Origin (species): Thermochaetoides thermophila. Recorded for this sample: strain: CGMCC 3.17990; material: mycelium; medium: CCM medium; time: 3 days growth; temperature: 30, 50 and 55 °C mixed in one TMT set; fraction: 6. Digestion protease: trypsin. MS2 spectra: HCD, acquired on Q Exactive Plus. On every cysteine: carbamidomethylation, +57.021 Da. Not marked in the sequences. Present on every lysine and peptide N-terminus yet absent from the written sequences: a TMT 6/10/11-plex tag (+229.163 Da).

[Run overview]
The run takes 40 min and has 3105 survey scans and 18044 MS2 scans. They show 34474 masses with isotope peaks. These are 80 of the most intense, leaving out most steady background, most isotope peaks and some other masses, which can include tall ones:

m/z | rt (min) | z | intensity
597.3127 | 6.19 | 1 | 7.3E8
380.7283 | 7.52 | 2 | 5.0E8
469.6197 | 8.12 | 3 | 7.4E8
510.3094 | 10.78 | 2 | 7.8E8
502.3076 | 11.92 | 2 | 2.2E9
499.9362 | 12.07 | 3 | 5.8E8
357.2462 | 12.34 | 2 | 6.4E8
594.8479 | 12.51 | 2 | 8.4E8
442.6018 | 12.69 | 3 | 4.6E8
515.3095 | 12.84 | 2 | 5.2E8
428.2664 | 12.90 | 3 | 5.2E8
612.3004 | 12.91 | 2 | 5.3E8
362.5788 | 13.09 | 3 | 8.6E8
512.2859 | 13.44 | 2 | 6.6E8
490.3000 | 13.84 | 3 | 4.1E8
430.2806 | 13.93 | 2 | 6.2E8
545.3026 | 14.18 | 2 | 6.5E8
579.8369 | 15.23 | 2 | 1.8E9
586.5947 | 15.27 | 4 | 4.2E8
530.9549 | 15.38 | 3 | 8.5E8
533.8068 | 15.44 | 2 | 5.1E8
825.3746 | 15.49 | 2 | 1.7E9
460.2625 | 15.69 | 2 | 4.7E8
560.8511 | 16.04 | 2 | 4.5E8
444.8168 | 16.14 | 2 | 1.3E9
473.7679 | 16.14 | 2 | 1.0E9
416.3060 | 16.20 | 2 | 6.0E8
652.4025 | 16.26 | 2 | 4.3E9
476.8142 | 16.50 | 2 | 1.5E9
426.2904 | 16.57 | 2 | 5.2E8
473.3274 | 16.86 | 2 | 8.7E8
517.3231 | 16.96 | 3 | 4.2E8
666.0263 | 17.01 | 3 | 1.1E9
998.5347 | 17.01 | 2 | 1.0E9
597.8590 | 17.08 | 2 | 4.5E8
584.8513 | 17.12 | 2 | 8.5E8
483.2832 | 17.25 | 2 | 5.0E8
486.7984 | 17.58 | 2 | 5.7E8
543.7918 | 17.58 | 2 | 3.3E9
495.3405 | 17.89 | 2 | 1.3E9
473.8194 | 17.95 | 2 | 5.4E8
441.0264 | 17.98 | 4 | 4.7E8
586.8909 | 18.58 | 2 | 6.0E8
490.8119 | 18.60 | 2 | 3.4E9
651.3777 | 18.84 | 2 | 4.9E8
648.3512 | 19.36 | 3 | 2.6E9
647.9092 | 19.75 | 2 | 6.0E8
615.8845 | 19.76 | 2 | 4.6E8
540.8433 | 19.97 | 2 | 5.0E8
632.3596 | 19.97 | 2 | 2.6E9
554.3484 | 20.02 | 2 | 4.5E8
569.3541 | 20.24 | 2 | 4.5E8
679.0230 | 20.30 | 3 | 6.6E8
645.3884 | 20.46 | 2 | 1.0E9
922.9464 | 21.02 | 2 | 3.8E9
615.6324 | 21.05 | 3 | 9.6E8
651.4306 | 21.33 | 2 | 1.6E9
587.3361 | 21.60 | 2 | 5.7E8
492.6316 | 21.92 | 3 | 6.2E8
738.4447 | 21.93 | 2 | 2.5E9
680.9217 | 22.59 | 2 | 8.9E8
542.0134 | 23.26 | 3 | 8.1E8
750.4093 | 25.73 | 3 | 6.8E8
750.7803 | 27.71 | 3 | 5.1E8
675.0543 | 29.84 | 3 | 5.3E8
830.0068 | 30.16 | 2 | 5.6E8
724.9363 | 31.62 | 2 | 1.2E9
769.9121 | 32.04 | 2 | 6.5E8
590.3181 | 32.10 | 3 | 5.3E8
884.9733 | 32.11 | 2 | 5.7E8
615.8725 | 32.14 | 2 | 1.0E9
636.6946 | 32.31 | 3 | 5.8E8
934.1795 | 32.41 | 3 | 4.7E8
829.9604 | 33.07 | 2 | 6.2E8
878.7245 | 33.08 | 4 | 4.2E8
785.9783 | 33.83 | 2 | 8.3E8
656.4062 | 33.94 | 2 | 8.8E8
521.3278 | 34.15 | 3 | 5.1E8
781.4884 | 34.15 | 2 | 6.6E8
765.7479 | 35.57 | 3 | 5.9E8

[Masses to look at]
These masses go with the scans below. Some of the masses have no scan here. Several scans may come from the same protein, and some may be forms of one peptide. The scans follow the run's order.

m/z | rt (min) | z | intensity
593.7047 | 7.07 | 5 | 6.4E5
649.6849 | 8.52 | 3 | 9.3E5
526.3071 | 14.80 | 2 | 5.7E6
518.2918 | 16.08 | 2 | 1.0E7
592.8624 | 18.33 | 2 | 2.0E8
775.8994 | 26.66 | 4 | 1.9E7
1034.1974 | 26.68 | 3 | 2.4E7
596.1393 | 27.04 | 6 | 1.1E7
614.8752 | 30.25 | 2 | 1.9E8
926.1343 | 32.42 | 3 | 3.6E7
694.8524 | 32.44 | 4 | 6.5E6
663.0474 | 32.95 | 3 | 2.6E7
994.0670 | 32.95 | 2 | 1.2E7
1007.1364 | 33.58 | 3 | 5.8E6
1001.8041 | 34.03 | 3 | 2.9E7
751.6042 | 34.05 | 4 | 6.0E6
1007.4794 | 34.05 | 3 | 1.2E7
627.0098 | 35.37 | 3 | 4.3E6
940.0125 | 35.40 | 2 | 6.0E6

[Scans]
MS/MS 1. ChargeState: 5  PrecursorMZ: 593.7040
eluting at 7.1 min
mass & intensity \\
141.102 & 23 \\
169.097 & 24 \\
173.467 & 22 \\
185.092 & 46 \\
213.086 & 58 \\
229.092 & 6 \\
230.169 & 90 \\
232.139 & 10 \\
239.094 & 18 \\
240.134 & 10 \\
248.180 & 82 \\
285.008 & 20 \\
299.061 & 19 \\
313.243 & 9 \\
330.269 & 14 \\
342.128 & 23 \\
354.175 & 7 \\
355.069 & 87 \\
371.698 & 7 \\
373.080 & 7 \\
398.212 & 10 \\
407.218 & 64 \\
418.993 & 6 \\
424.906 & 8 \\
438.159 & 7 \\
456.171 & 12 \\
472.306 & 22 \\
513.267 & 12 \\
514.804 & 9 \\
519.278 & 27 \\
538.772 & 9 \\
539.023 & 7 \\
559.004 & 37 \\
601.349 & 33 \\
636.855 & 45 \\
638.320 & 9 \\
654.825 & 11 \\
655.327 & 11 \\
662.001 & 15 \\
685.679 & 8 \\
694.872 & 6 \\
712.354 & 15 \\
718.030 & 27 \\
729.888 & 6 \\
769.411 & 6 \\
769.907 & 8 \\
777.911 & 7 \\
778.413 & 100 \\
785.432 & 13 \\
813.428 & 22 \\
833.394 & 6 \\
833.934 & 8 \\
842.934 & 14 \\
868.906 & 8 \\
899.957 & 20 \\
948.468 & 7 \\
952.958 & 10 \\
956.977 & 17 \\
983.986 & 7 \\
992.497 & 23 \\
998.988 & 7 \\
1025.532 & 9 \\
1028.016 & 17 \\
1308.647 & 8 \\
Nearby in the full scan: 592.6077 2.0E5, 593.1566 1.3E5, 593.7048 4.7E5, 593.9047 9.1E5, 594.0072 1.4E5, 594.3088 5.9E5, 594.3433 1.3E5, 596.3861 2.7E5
Ion assignments: none
Best hit: not identified

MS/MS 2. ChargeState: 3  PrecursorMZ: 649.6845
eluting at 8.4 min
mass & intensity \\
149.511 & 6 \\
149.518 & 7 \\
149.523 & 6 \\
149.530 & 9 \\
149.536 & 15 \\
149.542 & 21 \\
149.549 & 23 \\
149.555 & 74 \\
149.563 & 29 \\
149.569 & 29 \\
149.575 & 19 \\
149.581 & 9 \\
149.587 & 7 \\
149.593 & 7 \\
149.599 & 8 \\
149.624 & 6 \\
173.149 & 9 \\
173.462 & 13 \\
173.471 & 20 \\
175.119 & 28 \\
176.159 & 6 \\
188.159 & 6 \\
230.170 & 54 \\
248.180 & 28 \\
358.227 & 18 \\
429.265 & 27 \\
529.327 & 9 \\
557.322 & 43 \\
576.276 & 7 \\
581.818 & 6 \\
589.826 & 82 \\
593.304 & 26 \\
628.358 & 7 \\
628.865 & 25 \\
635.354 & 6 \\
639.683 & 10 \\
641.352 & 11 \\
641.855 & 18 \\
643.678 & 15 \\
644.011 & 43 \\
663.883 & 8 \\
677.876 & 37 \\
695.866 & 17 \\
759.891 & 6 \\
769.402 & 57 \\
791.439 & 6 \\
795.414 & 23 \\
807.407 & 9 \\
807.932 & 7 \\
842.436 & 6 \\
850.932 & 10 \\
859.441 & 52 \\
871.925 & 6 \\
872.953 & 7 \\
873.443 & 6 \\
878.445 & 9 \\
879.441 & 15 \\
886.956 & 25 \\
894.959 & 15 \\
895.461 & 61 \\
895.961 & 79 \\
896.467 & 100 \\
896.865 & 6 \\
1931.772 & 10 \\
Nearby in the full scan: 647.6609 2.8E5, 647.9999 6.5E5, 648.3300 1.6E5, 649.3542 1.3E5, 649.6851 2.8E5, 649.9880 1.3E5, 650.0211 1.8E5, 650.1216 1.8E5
Ion assignments: none
Best hit: unknown

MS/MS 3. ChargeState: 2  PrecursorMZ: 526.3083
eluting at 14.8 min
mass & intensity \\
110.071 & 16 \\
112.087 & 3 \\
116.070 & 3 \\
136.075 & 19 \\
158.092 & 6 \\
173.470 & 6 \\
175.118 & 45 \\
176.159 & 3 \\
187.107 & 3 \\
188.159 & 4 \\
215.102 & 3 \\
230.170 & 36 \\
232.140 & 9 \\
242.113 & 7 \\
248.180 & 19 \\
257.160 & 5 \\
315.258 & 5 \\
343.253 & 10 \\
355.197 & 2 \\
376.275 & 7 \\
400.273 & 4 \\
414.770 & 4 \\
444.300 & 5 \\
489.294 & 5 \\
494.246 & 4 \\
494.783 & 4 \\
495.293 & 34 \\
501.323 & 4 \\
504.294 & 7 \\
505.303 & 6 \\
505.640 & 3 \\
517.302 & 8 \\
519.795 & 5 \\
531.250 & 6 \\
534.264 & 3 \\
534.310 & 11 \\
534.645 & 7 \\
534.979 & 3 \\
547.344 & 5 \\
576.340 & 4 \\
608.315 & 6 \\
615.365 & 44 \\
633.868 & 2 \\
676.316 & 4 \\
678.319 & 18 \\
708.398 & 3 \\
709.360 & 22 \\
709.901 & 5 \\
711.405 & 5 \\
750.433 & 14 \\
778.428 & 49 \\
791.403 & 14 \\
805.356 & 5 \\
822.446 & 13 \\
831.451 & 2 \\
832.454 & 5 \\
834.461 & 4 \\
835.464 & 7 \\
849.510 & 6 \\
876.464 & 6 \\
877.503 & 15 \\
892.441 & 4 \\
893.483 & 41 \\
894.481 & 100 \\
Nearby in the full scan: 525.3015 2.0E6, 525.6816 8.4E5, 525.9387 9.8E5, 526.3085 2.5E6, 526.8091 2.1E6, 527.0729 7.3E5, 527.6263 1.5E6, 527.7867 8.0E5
Ion assignments: imm. R-NH3 at 112.087; imm. Y at 136.075; y1-NH3 at 158.092; y1 at 175.118; whole tag at 230.170; y2-NH3 at 257.160; a1 at 315.258; b1 at 343.253; b2 at 444.300; b3 at 501.323; p-H2O 2+ at 517.302; y4-NH3 at 534.264; y5 at 608.315; b4 at 615.365; y6 at 709.360; a5 at 750.433; b5 at 778.428; b6 at 877.503
Best hit: LTGNYVR - 99%

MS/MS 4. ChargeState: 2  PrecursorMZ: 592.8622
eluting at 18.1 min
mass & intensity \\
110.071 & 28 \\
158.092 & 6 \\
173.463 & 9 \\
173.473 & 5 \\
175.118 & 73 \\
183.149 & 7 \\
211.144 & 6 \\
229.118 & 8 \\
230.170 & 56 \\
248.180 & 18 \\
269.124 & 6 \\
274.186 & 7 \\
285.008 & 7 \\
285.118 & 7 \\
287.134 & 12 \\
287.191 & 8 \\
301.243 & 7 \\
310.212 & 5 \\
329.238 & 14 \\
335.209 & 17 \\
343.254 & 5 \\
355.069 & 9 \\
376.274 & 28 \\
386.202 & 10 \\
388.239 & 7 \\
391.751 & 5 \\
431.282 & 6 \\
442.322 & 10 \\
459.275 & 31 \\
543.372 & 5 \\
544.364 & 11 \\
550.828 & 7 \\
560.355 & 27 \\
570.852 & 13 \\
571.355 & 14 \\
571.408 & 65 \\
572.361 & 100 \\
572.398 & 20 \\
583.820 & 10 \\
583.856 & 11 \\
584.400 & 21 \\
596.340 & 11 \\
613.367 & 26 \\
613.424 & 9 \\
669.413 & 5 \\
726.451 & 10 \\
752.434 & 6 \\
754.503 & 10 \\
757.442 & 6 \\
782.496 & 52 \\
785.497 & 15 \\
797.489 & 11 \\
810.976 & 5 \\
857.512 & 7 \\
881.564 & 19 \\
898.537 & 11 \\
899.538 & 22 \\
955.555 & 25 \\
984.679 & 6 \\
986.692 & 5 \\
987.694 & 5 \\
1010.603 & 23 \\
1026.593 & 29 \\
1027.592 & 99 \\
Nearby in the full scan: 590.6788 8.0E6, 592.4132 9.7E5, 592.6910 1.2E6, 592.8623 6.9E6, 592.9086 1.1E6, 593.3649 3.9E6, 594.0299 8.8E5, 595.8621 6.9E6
Ion assignments: y1-NH3 at 158.092; y1 at 175.118; whole tag at 230.170; y2-NH3 at 287.134; b1 at 287.191; int PIV at 310.212; y3-NH3 at 386.202; b2 at 388.239; a3 at 431.282; b3 at 459.275; a4 at 544.364; b4 at 572.361; p-H2O 2+ at 583.856; y5-NH3 at 596.340; y5 at 613.367; b5 at 669.413; y6 at 726.451; a6 at 754.503; b6 at 782.496; y7 at 797.489; b7 at 881.564; y8 at 898.537; b8 at 1010.603
Best hit: GTALPIVER - 99%

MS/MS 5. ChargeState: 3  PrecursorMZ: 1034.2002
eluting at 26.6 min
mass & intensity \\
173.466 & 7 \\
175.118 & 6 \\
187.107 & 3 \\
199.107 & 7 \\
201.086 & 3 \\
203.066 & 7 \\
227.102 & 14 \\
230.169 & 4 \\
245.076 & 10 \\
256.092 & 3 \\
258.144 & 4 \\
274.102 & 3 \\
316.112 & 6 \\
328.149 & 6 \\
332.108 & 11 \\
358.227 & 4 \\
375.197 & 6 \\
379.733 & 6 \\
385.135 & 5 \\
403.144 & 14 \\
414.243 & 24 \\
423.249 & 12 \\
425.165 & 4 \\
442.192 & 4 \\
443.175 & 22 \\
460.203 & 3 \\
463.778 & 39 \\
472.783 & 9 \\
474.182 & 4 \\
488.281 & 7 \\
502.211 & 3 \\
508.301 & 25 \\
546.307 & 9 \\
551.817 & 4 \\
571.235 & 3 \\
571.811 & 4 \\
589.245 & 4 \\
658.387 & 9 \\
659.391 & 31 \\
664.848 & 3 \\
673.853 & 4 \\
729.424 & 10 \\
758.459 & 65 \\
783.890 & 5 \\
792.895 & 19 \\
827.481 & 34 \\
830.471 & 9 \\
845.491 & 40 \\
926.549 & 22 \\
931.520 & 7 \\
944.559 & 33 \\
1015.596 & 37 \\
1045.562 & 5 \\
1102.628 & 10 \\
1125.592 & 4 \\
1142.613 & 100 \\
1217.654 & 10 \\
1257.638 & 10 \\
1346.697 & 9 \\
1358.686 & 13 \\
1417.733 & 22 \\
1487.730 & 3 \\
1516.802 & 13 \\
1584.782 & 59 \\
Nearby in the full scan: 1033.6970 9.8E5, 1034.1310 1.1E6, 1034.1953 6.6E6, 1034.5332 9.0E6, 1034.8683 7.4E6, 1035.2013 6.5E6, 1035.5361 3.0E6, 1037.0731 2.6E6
Ion assignments: y1 at 175.118; int VS at 187.107; int PE-CO at 199.107; int EA at 201.086; int SD at 203.066; int PE at 227.102; whole tag at 230.169; int DE at 245.076; int ASD-H2O at 256.092; int SVA at 258.144; int ASD at 274.102; int DEA at 316.112; int PET at 328.149; int SDE at 332.108; b1 at 358.227; y3 at 375.197; int ASDE at 403.144; int PETD at 443.175; y4 at 488.281; b3 at 546.307; y11 2+ at 571.811; y6 at 658.387; b4 at 659.391; y7 at 729.424; b5 at 758.459; y15-H2O 2+ at 783.890; y15 2+ at 792.895; b6-H2O at 827.481; y8 at 830.471; b6 at 845.491; b7-H2O at 926.549; y9 at 931.520; b7 at 944.559; b8 at 1015.596; y10 at 1045.562; b9 at 1102.628; y11-NH3 at 1125.592; y11 at 1142.613; b10 at 1217.654; y12 at 1257.638; b11 at 1346.697; y13 at 1358.686; b12 at 1417.733; y14 at 1487.730; b13 at 1516.802; y15 at 1584.782
Best hit: QSTLVSVASDEAVPETDPNTTAGLLAER - 99%

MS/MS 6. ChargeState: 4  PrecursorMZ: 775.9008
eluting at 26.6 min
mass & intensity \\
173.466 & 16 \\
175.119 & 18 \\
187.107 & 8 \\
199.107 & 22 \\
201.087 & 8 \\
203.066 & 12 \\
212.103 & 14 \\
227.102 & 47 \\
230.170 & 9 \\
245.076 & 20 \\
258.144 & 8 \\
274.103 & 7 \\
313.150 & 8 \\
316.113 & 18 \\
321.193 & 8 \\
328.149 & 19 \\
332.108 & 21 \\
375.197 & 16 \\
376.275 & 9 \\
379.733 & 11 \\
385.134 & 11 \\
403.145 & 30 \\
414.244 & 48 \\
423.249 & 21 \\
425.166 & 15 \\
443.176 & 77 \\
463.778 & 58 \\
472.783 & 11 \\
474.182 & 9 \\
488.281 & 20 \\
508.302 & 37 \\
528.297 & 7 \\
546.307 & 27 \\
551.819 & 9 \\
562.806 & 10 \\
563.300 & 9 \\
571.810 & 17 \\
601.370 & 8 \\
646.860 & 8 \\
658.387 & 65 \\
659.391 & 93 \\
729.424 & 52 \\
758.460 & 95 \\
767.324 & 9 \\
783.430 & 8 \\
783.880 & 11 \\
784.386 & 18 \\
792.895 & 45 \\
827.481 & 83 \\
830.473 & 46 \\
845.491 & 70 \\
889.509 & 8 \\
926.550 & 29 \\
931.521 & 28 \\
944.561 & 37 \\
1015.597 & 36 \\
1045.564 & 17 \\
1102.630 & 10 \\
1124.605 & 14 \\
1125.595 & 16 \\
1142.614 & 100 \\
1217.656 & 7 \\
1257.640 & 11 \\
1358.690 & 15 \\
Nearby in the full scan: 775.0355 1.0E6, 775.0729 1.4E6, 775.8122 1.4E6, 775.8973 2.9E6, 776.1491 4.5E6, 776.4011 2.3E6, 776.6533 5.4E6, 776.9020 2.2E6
Same neutral mass as scan 5, at another charge and at about the same time. Shared peaks include that scan's y8, y9, y10, y11, y11 2+, y12, y13 and y15 2+.
Ion assignments: y1 at 175.119; int VS at 187.107; int PE-CO at 199.107; int EA at 201.087; int SD at 203.066; int PN at 212.103; int PE at 227.102; whole tag at 230.170; int DE at 245.076; int SVA at 258.144; int ASD at 274.103; int PNT at 313.150; int DEA at 316.113; int PET at 328.149; int SDE at 332.108; y3 at 375.197; int ASDE at 403.145; int PETD at 443.176; y4 at 488.281; b3-H2O at 528.297; b3 at 546.307; y11-H2O 2+ at 562.806; y11-NH3 2+ at 563.300; y11 2+ at 571.810; y5 at 601.370; y6 at 658.387; b4 at 659.391; y7 at 729.424; b5 at 758.460; y15-NH3 2+ at 784.386; y15 2+ at 792.895; b6-H2O at 827.481; y8 at 830.473; b6 at 845.491; b7-H2O at 926.550; y9 at 931.521; b7 at 944.561; b8 at 1015.597; y10 at 1045.564; b9 at 1102.630; y11-H2O at 1124.605; y11-NH3 at 1125.595; y11 at 1142.614; b10 at 1217.656; y12 at 1257.640; y13 at 1358.690
Best hit: QSTLVSVASDEAVPETDPNTTAGLLAER - 98%

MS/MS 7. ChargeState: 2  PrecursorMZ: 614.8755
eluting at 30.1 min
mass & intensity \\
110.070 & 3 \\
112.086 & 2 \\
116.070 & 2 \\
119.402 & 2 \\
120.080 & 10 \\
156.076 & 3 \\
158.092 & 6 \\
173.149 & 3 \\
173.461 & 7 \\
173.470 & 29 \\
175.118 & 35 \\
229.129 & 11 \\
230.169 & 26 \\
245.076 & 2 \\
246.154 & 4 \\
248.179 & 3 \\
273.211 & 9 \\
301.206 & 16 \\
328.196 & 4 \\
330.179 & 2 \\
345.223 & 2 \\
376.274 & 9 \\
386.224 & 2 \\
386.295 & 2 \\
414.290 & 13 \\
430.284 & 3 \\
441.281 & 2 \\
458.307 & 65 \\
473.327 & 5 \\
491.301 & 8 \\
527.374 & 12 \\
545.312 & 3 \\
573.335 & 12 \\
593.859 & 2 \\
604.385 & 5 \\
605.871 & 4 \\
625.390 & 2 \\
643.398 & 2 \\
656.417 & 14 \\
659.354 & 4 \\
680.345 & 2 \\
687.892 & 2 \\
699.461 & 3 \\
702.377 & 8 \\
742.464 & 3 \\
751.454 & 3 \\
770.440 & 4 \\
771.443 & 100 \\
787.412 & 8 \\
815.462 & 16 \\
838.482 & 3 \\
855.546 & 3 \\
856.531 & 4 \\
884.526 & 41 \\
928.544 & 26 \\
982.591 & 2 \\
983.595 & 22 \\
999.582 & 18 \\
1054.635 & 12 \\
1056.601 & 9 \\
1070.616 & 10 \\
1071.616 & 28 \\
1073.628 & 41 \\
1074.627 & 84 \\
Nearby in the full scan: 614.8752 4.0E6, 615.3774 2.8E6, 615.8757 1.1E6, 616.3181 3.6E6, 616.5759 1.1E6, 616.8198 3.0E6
Ion assignments: imm. R-NH3 at 112.086; y1-NH3 at 158.092; y1 at 175.118; y2-NH3 at 229.129; whole tag at 230.169; int ED at 245.076; y2 at 246.154; a1 at 273.211; b1 at 301.206; y3-NH3 at 328.196; y3 at 345.223; a2 at 386.295; b2 at 414.290; y4-NH3 at 441.281; y4 at 458.307; b3 at 527.374; y5 at 573.335; p-H2O 2+ at 605.871; b4 at 656.417; y6 at 702.377; b5 at 771.443; y7 at 815.462; a6 at 856.531; b6 at 884.526; y8 at 928.544; b7 at 983.595; b8 at 1054.635
Best hit: ALLEDLVAR - 99%

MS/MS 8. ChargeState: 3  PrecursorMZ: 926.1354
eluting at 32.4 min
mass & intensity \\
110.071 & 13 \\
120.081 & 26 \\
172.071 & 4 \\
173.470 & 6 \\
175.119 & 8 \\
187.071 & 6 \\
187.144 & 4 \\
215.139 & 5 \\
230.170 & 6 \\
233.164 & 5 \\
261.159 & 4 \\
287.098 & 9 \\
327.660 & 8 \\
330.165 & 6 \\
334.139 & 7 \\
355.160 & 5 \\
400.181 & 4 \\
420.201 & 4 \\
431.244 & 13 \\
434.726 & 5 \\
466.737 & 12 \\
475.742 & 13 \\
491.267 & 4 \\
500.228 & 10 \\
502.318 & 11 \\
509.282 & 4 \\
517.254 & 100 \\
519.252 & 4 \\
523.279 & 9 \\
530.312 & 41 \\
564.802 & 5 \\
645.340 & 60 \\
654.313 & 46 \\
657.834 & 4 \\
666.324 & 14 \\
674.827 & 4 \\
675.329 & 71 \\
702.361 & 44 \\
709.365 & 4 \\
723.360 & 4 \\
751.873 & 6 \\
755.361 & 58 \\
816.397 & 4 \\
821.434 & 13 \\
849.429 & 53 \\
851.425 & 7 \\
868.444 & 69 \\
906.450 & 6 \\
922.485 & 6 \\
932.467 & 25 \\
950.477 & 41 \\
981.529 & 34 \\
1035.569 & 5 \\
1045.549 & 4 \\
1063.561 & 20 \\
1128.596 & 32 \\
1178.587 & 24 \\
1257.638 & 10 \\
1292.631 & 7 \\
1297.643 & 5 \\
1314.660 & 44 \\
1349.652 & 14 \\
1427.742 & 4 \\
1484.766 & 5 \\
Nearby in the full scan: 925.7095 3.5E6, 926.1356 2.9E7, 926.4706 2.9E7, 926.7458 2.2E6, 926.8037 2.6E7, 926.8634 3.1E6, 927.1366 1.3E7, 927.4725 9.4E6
Ion assignments: imm. H at 110.071; imm. F at 120.081; int NG at 172.071; y1 at 175.119; int GE at 187.071; int TL-CO at 187.144; int TL at 215.139; whole tag at 230.170; int FI-CO at 233.164; int FI at 261.159; int DNG at 287.098; y5 2+ at 327.660; int TLD at 330.165; int GEF at 334.139; int LDNG at 400.181; y3 at 420.201; b3 at 431.244; y7 2+ at 434.726; y8 2+ at 491.267; y4-NH3 at 500.228; a4 at 502.318; y4 at 517.254; b4 at 530.312; y9 2+ at 564.802; b5 at 645.340; y5 at 654.313; y11 2+ at 657.834; b6 at 702.361; y6 at 755.361; a7 at 821.434; b7 at 849.429; y7-NH3 at 851.425; y7 at 868.444; a8 at 922.485; b8-H2O at 932.467; b8 at 950.477; y8 at 981.529; a9 at 1035.569; b9-H2O at 1045.549; b9 at 1063.561; y9 at 1128.596; b10 at 1178.587; y10 at 1257.638; b11 at 1292.631; y11-NH3 at 1297.643; y11 at 1314.660; b12 at 1349.652; y12 at 1427.742; y13 at 1484.766
Best hit: GGSVN[Deamidated]GFTLDNGLGEFILTHPNMR - 99%

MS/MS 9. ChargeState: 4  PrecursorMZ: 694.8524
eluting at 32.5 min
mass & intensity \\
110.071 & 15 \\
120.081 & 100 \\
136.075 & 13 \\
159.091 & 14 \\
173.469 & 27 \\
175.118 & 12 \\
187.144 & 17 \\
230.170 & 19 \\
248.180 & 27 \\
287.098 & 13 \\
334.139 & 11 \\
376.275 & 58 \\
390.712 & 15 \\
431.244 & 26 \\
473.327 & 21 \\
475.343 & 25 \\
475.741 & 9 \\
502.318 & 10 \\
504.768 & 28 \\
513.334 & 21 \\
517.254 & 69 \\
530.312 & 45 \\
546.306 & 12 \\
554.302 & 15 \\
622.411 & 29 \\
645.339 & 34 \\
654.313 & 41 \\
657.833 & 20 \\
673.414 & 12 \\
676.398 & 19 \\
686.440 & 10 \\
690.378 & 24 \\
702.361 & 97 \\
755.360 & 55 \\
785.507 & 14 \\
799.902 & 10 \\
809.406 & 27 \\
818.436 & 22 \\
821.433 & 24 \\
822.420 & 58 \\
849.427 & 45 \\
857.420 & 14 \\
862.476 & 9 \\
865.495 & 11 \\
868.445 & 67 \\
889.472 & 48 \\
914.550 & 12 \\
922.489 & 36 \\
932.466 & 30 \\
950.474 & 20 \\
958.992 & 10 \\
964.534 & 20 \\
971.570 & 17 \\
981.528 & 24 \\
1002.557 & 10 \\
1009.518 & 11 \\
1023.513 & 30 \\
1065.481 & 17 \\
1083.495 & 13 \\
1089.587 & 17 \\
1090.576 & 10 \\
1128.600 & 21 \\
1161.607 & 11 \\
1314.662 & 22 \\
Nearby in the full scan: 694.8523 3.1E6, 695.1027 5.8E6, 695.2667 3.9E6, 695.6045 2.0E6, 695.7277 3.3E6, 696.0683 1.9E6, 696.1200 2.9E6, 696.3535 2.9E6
The same neutral mass as scan 8, in a different charge state and at about the same time. The peaks in common include scan 8's y4, y5, y6, y7, y8, y9, y11 and y11 2+.
Ion assignments: imm. H at 110.071; imm. F at 120.081; y1 at 175.118; whole tag at 230.170; int DNG at 287.098; int GEF at 334.139; b3 at 431.244; a4 at 502.318; y4 at 517.254; b4 at 530.312; b5 at 645.339; y5 at 654.313; y11 2+ at 657.833; b6 at 702.361; y6 at 755.360; y14 2+ at 799.902; a7 at 821.433; b7 at 849.427; y15 2+ at 857.420; y7 at 868.445; b8-H2O at 932.466; b8 at 950.474; y8 at 981.528; y9 at 1128.600; y11 at 1314.662
Best hit: GGSVN[Deamidated]GFTLDNGLGEFILTHPNMR - 99%

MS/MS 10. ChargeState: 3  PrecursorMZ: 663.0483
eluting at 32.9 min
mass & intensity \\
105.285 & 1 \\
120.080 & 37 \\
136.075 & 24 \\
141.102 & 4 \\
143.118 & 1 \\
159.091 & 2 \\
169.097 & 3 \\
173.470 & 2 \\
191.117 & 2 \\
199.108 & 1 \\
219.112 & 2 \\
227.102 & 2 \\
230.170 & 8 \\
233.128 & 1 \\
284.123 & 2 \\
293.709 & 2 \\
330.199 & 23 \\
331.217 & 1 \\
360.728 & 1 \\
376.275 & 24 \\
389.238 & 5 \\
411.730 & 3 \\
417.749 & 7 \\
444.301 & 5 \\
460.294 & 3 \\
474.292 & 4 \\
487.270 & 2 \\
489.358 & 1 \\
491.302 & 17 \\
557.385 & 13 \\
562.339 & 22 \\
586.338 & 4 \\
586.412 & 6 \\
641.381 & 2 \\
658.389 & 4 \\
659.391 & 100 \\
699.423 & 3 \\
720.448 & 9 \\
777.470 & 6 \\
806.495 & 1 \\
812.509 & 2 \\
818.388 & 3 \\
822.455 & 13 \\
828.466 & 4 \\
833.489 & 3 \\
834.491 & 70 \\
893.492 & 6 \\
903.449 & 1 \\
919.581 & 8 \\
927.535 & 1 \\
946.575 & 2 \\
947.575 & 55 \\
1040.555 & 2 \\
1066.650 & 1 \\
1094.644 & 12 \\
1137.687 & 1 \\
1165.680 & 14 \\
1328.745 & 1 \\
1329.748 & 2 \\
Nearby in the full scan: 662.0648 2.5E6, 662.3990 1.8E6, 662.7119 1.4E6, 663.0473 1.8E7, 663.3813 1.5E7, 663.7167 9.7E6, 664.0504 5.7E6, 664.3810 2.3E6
Ion assignments: imm. F at 120.080; imm. Y at 136.075; int PA-CO at 141.102; int PA at 169.097; int FA-CO at 191.117; int FA at 219.112; whole tag at 230.170; int PAD at 284.123; y4 2+ at 330.199; b1 at 331.217; y1 at 376.275; y5 2+ at 411.730; b2 at 444.301; y2 at 491.302; b3 at 557.385; y3 at 562.339; y4-H2O at 641.381; y4 at 659.391; b4 at 720.448; b5 at 777.470; a6 at 806.495; y5 at 822.455; b6 at 834.491; y6 at 893.492; a7 at 919.581; b7 at 947.575; y7 at 1040.555; a8 at 1066.650; b8 at 1094.644; a9 at 1137.687; b9 at 1165.680; b10 at 1328.745; b10 13C at 1329.748
Best hit: TLLYGGIFAYPADK - 99%

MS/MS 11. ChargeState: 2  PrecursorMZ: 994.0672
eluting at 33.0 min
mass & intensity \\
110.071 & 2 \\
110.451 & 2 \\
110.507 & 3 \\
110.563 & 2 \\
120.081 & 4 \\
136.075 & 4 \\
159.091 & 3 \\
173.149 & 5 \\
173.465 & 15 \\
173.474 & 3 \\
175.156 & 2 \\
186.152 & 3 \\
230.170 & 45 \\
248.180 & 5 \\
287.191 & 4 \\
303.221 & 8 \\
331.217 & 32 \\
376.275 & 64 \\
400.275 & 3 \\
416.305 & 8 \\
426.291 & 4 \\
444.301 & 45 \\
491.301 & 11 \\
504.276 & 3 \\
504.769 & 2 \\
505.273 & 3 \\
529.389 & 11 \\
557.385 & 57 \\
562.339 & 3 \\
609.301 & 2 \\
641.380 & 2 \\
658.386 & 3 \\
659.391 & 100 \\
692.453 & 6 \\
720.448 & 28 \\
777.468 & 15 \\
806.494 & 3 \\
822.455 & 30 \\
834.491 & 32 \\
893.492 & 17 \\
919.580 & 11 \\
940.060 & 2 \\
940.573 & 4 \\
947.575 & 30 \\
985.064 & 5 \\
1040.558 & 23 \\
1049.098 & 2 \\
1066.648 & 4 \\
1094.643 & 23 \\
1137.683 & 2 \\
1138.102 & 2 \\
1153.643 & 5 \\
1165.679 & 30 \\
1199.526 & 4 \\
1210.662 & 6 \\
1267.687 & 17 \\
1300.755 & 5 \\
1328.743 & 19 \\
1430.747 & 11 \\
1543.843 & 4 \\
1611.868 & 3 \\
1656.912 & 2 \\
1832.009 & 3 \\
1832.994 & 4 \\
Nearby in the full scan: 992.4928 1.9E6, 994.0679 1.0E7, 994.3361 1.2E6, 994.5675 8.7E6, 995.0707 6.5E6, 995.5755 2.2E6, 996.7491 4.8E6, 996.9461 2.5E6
Same neutral mass as scan 10, at another charge and at about the same time. The peaks in common include that scan's b10, y1, y2, y3, y4, y5, y6 and y7.
Ion assignments: imm. F at 120.081; imm. Y at 136.075; whole tag at 230.170; a1 at 303.221; b1 at 331.217; y1 at 376.275; a2 at 416.305; b2-H2O at 426.291; b2 at 444.301; y2 at 491.301; a3 at 529.389; b3 at 557.385; y3 at 562.339; y4-H2O at 641.380; y4 at 659.391; a4 at 692.453; b4 at 720.448; b5 at 777.468; a6 at 806.494; y5 at 822.455; b6 at 834.491; y6 at 893.492; a7 at 919.580; b7 at 947.575; p-H2O 2+ at 985.064; y7 at 1040.558; a8 at 1066.648; b8 at 1094.643; a9 at 1137.683; y8 at 1153.643; b9 at 1165.679; y9 at 1210.662; y10 at 1267.687; a10 at 1300.755; b10 at 1328.743; y11 at 1430.747; y12 at 1543.843; b13 at 1611.868; y13 at 1656.912
Best hit: TLLYGGIFAYPADK - 99%

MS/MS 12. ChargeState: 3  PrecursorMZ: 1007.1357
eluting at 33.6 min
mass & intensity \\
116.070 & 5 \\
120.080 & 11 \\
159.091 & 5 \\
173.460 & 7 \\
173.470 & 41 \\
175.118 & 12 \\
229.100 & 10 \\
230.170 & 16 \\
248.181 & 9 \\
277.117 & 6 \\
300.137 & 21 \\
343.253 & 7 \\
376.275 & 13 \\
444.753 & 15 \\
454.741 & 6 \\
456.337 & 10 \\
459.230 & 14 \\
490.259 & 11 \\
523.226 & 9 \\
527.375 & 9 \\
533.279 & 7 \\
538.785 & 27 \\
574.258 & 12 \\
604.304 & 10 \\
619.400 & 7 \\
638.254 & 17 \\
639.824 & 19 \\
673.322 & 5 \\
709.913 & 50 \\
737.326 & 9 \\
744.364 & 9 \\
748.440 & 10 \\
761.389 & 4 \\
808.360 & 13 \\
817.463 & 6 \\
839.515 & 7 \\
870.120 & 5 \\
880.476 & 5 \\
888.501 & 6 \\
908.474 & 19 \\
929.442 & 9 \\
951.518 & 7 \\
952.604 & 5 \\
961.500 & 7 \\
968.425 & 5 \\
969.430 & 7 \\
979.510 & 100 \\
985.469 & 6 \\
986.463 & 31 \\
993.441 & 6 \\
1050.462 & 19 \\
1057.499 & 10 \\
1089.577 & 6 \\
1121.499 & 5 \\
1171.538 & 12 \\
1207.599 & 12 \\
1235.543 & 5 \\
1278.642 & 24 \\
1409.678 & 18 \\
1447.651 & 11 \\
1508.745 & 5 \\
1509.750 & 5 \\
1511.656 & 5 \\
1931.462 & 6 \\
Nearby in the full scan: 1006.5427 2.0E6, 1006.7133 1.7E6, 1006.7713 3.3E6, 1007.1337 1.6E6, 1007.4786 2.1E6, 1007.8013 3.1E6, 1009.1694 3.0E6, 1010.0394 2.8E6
Ion assignments: imm. F at 120.080; y1 at 175.118; int PM at 229.100; whole tag at 230.170; int FE at 277.117; int APM at 300.137; b1 at 343.253; b2 at 456.337; y4-CH4SO at 459.230; y4 at 523.226; y5-CH4SO at 574.258; b3 at 619.400; y5 at 638.254; y6-CH4SO at 673.322; y6 at 737.326; y7-CH4SO at 744.364; b4 at 748.440; y7 at 808.360; a5 at 880.476; b5 at 908.474; y9-CH4SO at 929.442; a6 at 951.518; b6-H2O at 961.500; b6 at 979.510; y10-CH4SO at 986.463; y9 at 993.441; y10 at 1050.462; y11-CH4SO at 1057.499; y11 at 1121.499; y12-CH4SO at 1171.538; b8 at 1207.599; y12 at 1235.543; b9 at 1278.642; b10 at 1409.678; y14-CH4SO at 1447.651; b11 at 1508.745; b11 13C at 1509.750; y14 at 1511.656
Best hit: ILYECAPMAMVFENAGGQAVDSNM[Oxidation]R - 99%

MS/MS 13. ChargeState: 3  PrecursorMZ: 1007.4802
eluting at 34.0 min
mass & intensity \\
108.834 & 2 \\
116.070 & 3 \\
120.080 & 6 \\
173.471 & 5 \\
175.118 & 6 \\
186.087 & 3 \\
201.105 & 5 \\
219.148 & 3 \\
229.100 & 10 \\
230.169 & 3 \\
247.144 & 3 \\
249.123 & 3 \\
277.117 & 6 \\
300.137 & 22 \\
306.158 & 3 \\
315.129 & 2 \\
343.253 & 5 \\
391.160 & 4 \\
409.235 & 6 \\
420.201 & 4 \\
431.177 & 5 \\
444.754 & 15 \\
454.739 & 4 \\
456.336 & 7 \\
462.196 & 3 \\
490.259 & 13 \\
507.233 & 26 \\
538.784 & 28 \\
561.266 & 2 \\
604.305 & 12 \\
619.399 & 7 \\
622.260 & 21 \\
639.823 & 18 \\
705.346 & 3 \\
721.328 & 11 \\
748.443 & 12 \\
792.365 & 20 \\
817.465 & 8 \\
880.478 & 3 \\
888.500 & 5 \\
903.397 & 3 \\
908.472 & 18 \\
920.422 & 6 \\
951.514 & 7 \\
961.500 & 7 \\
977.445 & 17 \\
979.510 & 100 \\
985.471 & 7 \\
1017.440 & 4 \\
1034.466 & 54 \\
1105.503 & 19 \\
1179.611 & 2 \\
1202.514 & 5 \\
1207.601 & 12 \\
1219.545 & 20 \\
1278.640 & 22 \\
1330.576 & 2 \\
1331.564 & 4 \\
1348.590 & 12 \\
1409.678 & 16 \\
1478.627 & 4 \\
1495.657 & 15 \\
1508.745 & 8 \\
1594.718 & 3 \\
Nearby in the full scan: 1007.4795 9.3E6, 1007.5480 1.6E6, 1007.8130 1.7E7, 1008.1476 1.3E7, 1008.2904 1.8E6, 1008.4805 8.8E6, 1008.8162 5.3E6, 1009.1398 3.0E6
Ion assignments: imm. F at 120.080; y1 at 175.118; int NA at 186.087; int PM-CO at 201.105; int VF-CO at 219.148; int PM at 229.100; whole tag at 230.169; int VF at 247.144; int FE-CO at 249.123; int FE at 277.117; int APM at 300.137; y2 at 306.158; int ENA at 315.129; b1 at 343.253; int FEN at 391.160; y3 at 420.201; b2 at 456.336; int FENA at 462.196; y4 at 507.233; b3 at 619.399; y5 at 622.260; y6 at 721.328; b4 at 748.443; y7 at 792.365; a5 at 880.478; y8-NH3 at 903.397; b5 at 908.472; y8 at 920.422; a6 at 951.514; b6-H2O at 961.500; y9 at 977.445; b6 at 979.510; y10-NH3 at 1017.440; y10 at 1034.466; y11 at 1105.503; a8 at 1179.611; y12-NH3 at 1202.514; b8 at 1207.601; y12 at 1219.545; b9 at 1278.640; y13-H2O at 1330.576; y13-NH3 at 1331.564; y13 at 1348.590; y14-NH3 at 1478.627; y14 at 1495.657; y15 at 1594.718
Best hit: ILYECAPMAM[Oxidation]VFENAGGQAVDSNMR selected as M+1 - 90%

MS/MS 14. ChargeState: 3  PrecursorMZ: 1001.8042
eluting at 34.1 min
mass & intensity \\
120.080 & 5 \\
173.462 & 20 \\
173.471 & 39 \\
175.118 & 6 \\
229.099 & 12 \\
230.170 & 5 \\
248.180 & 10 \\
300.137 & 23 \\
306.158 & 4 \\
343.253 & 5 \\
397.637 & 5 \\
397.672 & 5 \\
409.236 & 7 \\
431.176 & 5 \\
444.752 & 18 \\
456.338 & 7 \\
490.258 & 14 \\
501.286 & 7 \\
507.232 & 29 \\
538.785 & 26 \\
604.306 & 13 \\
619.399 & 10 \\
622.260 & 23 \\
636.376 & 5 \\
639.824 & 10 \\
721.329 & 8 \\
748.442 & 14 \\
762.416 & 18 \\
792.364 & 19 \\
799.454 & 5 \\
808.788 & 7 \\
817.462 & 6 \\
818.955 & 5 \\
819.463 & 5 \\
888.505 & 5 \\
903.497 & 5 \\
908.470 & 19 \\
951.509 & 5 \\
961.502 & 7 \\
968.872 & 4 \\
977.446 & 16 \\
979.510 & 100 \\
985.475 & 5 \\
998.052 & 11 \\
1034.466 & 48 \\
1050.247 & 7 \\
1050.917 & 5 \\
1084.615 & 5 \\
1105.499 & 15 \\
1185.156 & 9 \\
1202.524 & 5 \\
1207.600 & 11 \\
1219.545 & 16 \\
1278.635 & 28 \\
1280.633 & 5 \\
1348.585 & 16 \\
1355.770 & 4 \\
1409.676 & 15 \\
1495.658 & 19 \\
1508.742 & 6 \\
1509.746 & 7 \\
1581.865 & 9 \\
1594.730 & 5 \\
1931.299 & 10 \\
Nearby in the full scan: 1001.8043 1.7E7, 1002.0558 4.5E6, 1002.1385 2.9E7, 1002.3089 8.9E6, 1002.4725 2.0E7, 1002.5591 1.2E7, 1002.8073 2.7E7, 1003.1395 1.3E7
Against scan 12, the neutral mass is about 15.99 Da lighter. Recurring here: that scan's b4, b5, b6, b8, b9, b10, b11 and y1. Shifted by that mass: scan 12's y4 to 507.232, y5 to 622.260, y6 to 721.329, y7 to 792.364, y9 to 977.446.
Ion assignments: imm. F at 120.080; y1 at 175.118; int PM at 229.099; whole tag at 230.170; int APM at 300.137; y2 at 306.158; b1 at 343.253; int PMAM at 431.176; b2 at 456.338; y4 at 507.232; b3 at 619.399; y5 at 622.260; y6 at 721.329; b4 at 748.442; y7 at 792.364; b5 at 908.470; a6 at 951.509; b6-H2O at 961.502; y9 at 977.446; b6 at 979.510; y10 at 1034.466; y11 at 1105.499; y12-NH3 at 1202.524; b8 at 1207.600; y12 at 1219.545; b9 at 1278.635; y13 at 1348.585; b10 at 1409.676; y14 at 1495.658; b11 at 1508.742; b11 13C at 1509.746; y15 at 1594.730
Best hit: ILYECAPMAMVFENAGGQAVDSNMR - 99%

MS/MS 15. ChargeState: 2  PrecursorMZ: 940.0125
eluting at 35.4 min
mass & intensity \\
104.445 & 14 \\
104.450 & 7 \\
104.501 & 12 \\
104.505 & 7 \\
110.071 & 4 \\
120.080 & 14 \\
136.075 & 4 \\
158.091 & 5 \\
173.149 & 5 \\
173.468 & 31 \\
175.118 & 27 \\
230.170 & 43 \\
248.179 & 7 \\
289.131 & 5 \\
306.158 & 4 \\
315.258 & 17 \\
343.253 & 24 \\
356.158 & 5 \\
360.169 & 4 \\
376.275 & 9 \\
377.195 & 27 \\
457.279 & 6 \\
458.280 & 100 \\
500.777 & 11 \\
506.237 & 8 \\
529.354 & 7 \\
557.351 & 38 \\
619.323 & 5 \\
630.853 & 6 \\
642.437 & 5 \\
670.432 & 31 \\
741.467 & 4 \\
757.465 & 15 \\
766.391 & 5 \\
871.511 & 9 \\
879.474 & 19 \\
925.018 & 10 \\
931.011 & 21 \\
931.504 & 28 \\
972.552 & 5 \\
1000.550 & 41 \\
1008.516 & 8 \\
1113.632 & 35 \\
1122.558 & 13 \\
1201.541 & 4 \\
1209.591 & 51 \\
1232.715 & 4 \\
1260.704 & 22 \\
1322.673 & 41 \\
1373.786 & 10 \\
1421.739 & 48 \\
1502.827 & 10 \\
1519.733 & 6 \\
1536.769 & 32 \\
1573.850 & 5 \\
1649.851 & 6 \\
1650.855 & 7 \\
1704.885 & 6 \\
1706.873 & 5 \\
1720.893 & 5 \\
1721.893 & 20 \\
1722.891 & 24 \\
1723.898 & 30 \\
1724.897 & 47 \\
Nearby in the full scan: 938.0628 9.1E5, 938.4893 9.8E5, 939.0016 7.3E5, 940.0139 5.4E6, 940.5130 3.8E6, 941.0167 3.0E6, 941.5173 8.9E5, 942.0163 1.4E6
Ion assignments: imm. F at 120.080; y1-NH3 at 158.091; y1 at 175.118; whole tag at 230.170; y2-NH3 at 289.131; y2 at 306.158; a1 at 315.258; b1 at 343.253; y3-NH3 at 360.169; y3 at 377.195; b2 at 458.280; y4 at 506.237; a3 at 529.354; b3 at 557.351; y5 at 619.323; a4 at 642.437; b4 at 670.432; b5 at 757.465; y6 at 766.391; b6 at 871.511; y7 at 879.474; p-H2O 2+ at 931.011; p-NH3 2+ at 931.504; a7 at 972.552; b7 at 1000.550; y8 at 1008.516; b8 at 1113.632; y9 at 1122.558; y10 at 1209.591; b9 at 1260.704; y11 at 1322.673; b10 at 1373.786; y12 at 1421.739; b11 at 1502.827; y13-NH3 at 1519.733; y13 at 1536.769; b12 at 1573.850
Best hit: LDVISNELFIEAMR - 99%

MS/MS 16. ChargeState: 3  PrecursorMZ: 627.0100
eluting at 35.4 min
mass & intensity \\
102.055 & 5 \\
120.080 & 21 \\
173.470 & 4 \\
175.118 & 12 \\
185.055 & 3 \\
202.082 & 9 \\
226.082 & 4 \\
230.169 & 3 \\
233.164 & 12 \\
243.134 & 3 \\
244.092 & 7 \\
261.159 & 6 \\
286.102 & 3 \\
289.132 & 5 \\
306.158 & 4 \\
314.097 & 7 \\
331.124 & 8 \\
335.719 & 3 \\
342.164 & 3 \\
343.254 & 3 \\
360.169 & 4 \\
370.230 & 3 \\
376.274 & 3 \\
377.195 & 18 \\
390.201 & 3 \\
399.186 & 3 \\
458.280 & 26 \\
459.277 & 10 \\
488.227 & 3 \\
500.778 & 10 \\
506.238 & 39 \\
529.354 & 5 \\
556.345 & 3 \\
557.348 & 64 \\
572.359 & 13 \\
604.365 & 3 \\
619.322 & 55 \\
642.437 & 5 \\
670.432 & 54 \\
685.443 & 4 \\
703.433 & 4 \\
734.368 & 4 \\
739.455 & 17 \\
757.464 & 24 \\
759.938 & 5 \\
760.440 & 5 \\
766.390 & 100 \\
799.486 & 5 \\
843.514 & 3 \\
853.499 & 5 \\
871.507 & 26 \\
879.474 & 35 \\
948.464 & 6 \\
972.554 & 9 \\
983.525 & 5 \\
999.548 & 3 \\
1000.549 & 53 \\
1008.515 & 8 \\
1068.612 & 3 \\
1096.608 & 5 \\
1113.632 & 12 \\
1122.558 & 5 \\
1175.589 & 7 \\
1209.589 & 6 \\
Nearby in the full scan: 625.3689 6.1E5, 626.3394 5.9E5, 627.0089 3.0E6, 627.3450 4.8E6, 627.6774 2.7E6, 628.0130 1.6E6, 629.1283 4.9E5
Same neutral mass as scan 15, at another charge and at about the same time. The peaks in common include scan 15's y3, y4, y5, y6, y7, y8, y9 and y10.
Ion assignments: imm. E at 102.055; imm. F at 120.080; y1 at 175.118; int SN at 202.082; int NE-H2O at 226.082; whole tag at 230.169; int LF-CO at 233.164; int EL at 243.134; int NE at 244.092; int LF at 261.159; y2-NH3 at 289.132; y2 at 306.158; int SNE at 331.124; b1 at 343.254; y3-NH3 at 360.169; y3 at 377.195; int ELF at 390.201; b2 at 458.280; y4-H2O at 488.227; y4 at 506.238; a3 at 529.354; b3 at 557.348; y5 at 619.322; a4 at 642.437; b4 at 670.432; b5-H2O at 739.455; b5 at 757.464; y6 at 766.390; a6 at 843.514; b6-H2O at 853.499; b6 at 871.507; y7 at 879.474; a7 at 972.554; b7-NH3 at 983.525; b7 at 1000.549; y8 at 1008.515; b8-NH3 at 1096.608; b8 at 1113.632; y9 at 1122.558; y10 at 1209.589
Best hit: LDVISNELFIEAMR - 99%

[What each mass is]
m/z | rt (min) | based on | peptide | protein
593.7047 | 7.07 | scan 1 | unknown | -
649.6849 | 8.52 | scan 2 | unknown | -
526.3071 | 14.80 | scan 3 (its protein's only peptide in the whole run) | LTGNYVR | Serine-threonine rich protein (G0S7W5) (rests on one peptide)
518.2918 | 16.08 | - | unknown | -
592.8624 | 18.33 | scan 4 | GTALPIVER | PH domain-containing protein (G0S8Z2)
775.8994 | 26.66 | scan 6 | QSTLVSVASDEAVPETDPNTTAGLLAER | PH domain-containing protein (G0S8Z2)
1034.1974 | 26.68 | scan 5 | QSTLVSVASDEAVPETDPNTTAGLLAER | PH domain-containing protein (G0S8Z2)
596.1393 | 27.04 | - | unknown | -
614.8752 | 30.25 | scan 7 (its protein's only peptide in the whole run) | ALLEDLVAR | Dl-glycerol-3-phosphatase-like protein (G0SEW4) (rests on one peptide)
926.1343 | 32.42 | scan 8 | GGSVN[Deamidated]GFTLDNGLGEFILTHPNMR | Fructose-1,6-bisphosphatase (G0SAJ0)
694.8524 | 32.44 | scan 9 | GGSVN[Deamidated]GFTLDNGLGEFILTHPNMR | Fructose-1,6-bisphosphatase (G0SAJ0)
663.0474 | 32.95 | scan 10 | TLLYGGIFAYPADK | Fructose-1,6-bisphosphatase (G0SAJ0)
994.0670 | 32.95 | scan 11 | TLLYGGIFAYPADK | Fructose-1,6-bisphosphatase (G0SAJ0)
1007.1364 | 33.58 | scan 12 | ILYECAPMAMVFENAGGQAVDSNM[Oxidation]R | Fructose-1,6-bisphosphatase (G0SAJ0)
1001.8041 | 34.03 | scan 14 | ILYECAPMAMVFENAGGQAVDSNMR | Fructose-1,6-bisphosphatase (G0SAJ0)
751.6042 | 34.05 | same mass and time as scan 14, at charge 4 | ILYECAPMAMVFENAGGQAVDSNMR | Fructose-1,6-bisphosphatase (G0SAJ0)
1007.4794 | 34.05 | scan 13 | ILYECAPMAM[Oxidation]VFENAGGQAVDSNMR selected as M+1 | Fructose-1,6-bisphosphatase (G0SAJ0)
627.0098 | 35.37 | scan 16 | LDVISNELFIEAMR | Fructose-1,6-bisphosphatase (G0SAJ0)
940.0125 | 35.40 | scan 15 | LDVISNELFIEAMR | Fructose-1,6-bisphosphatase (G0SAJ0)

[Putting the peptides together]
- Scans 4, 5 and 6: 2 peptides of PH domain-containing protein (CTHT_0043960, G0S8Z2, Chaetomium thermophilum). These scans cover residues 76-103 and 183-191 of its 550 residues.
- Scans 8, 9, 10, 11, 12, 13, 14, 15 and 16: 4 peptides of Fructose-1,6-bisphosphatase (CTHT_0042460, G0SAJ0, Chaetomium thermophilum). These scans cover residues 83-96, 189-212, 267-280 and 289-313 of its 354 residues.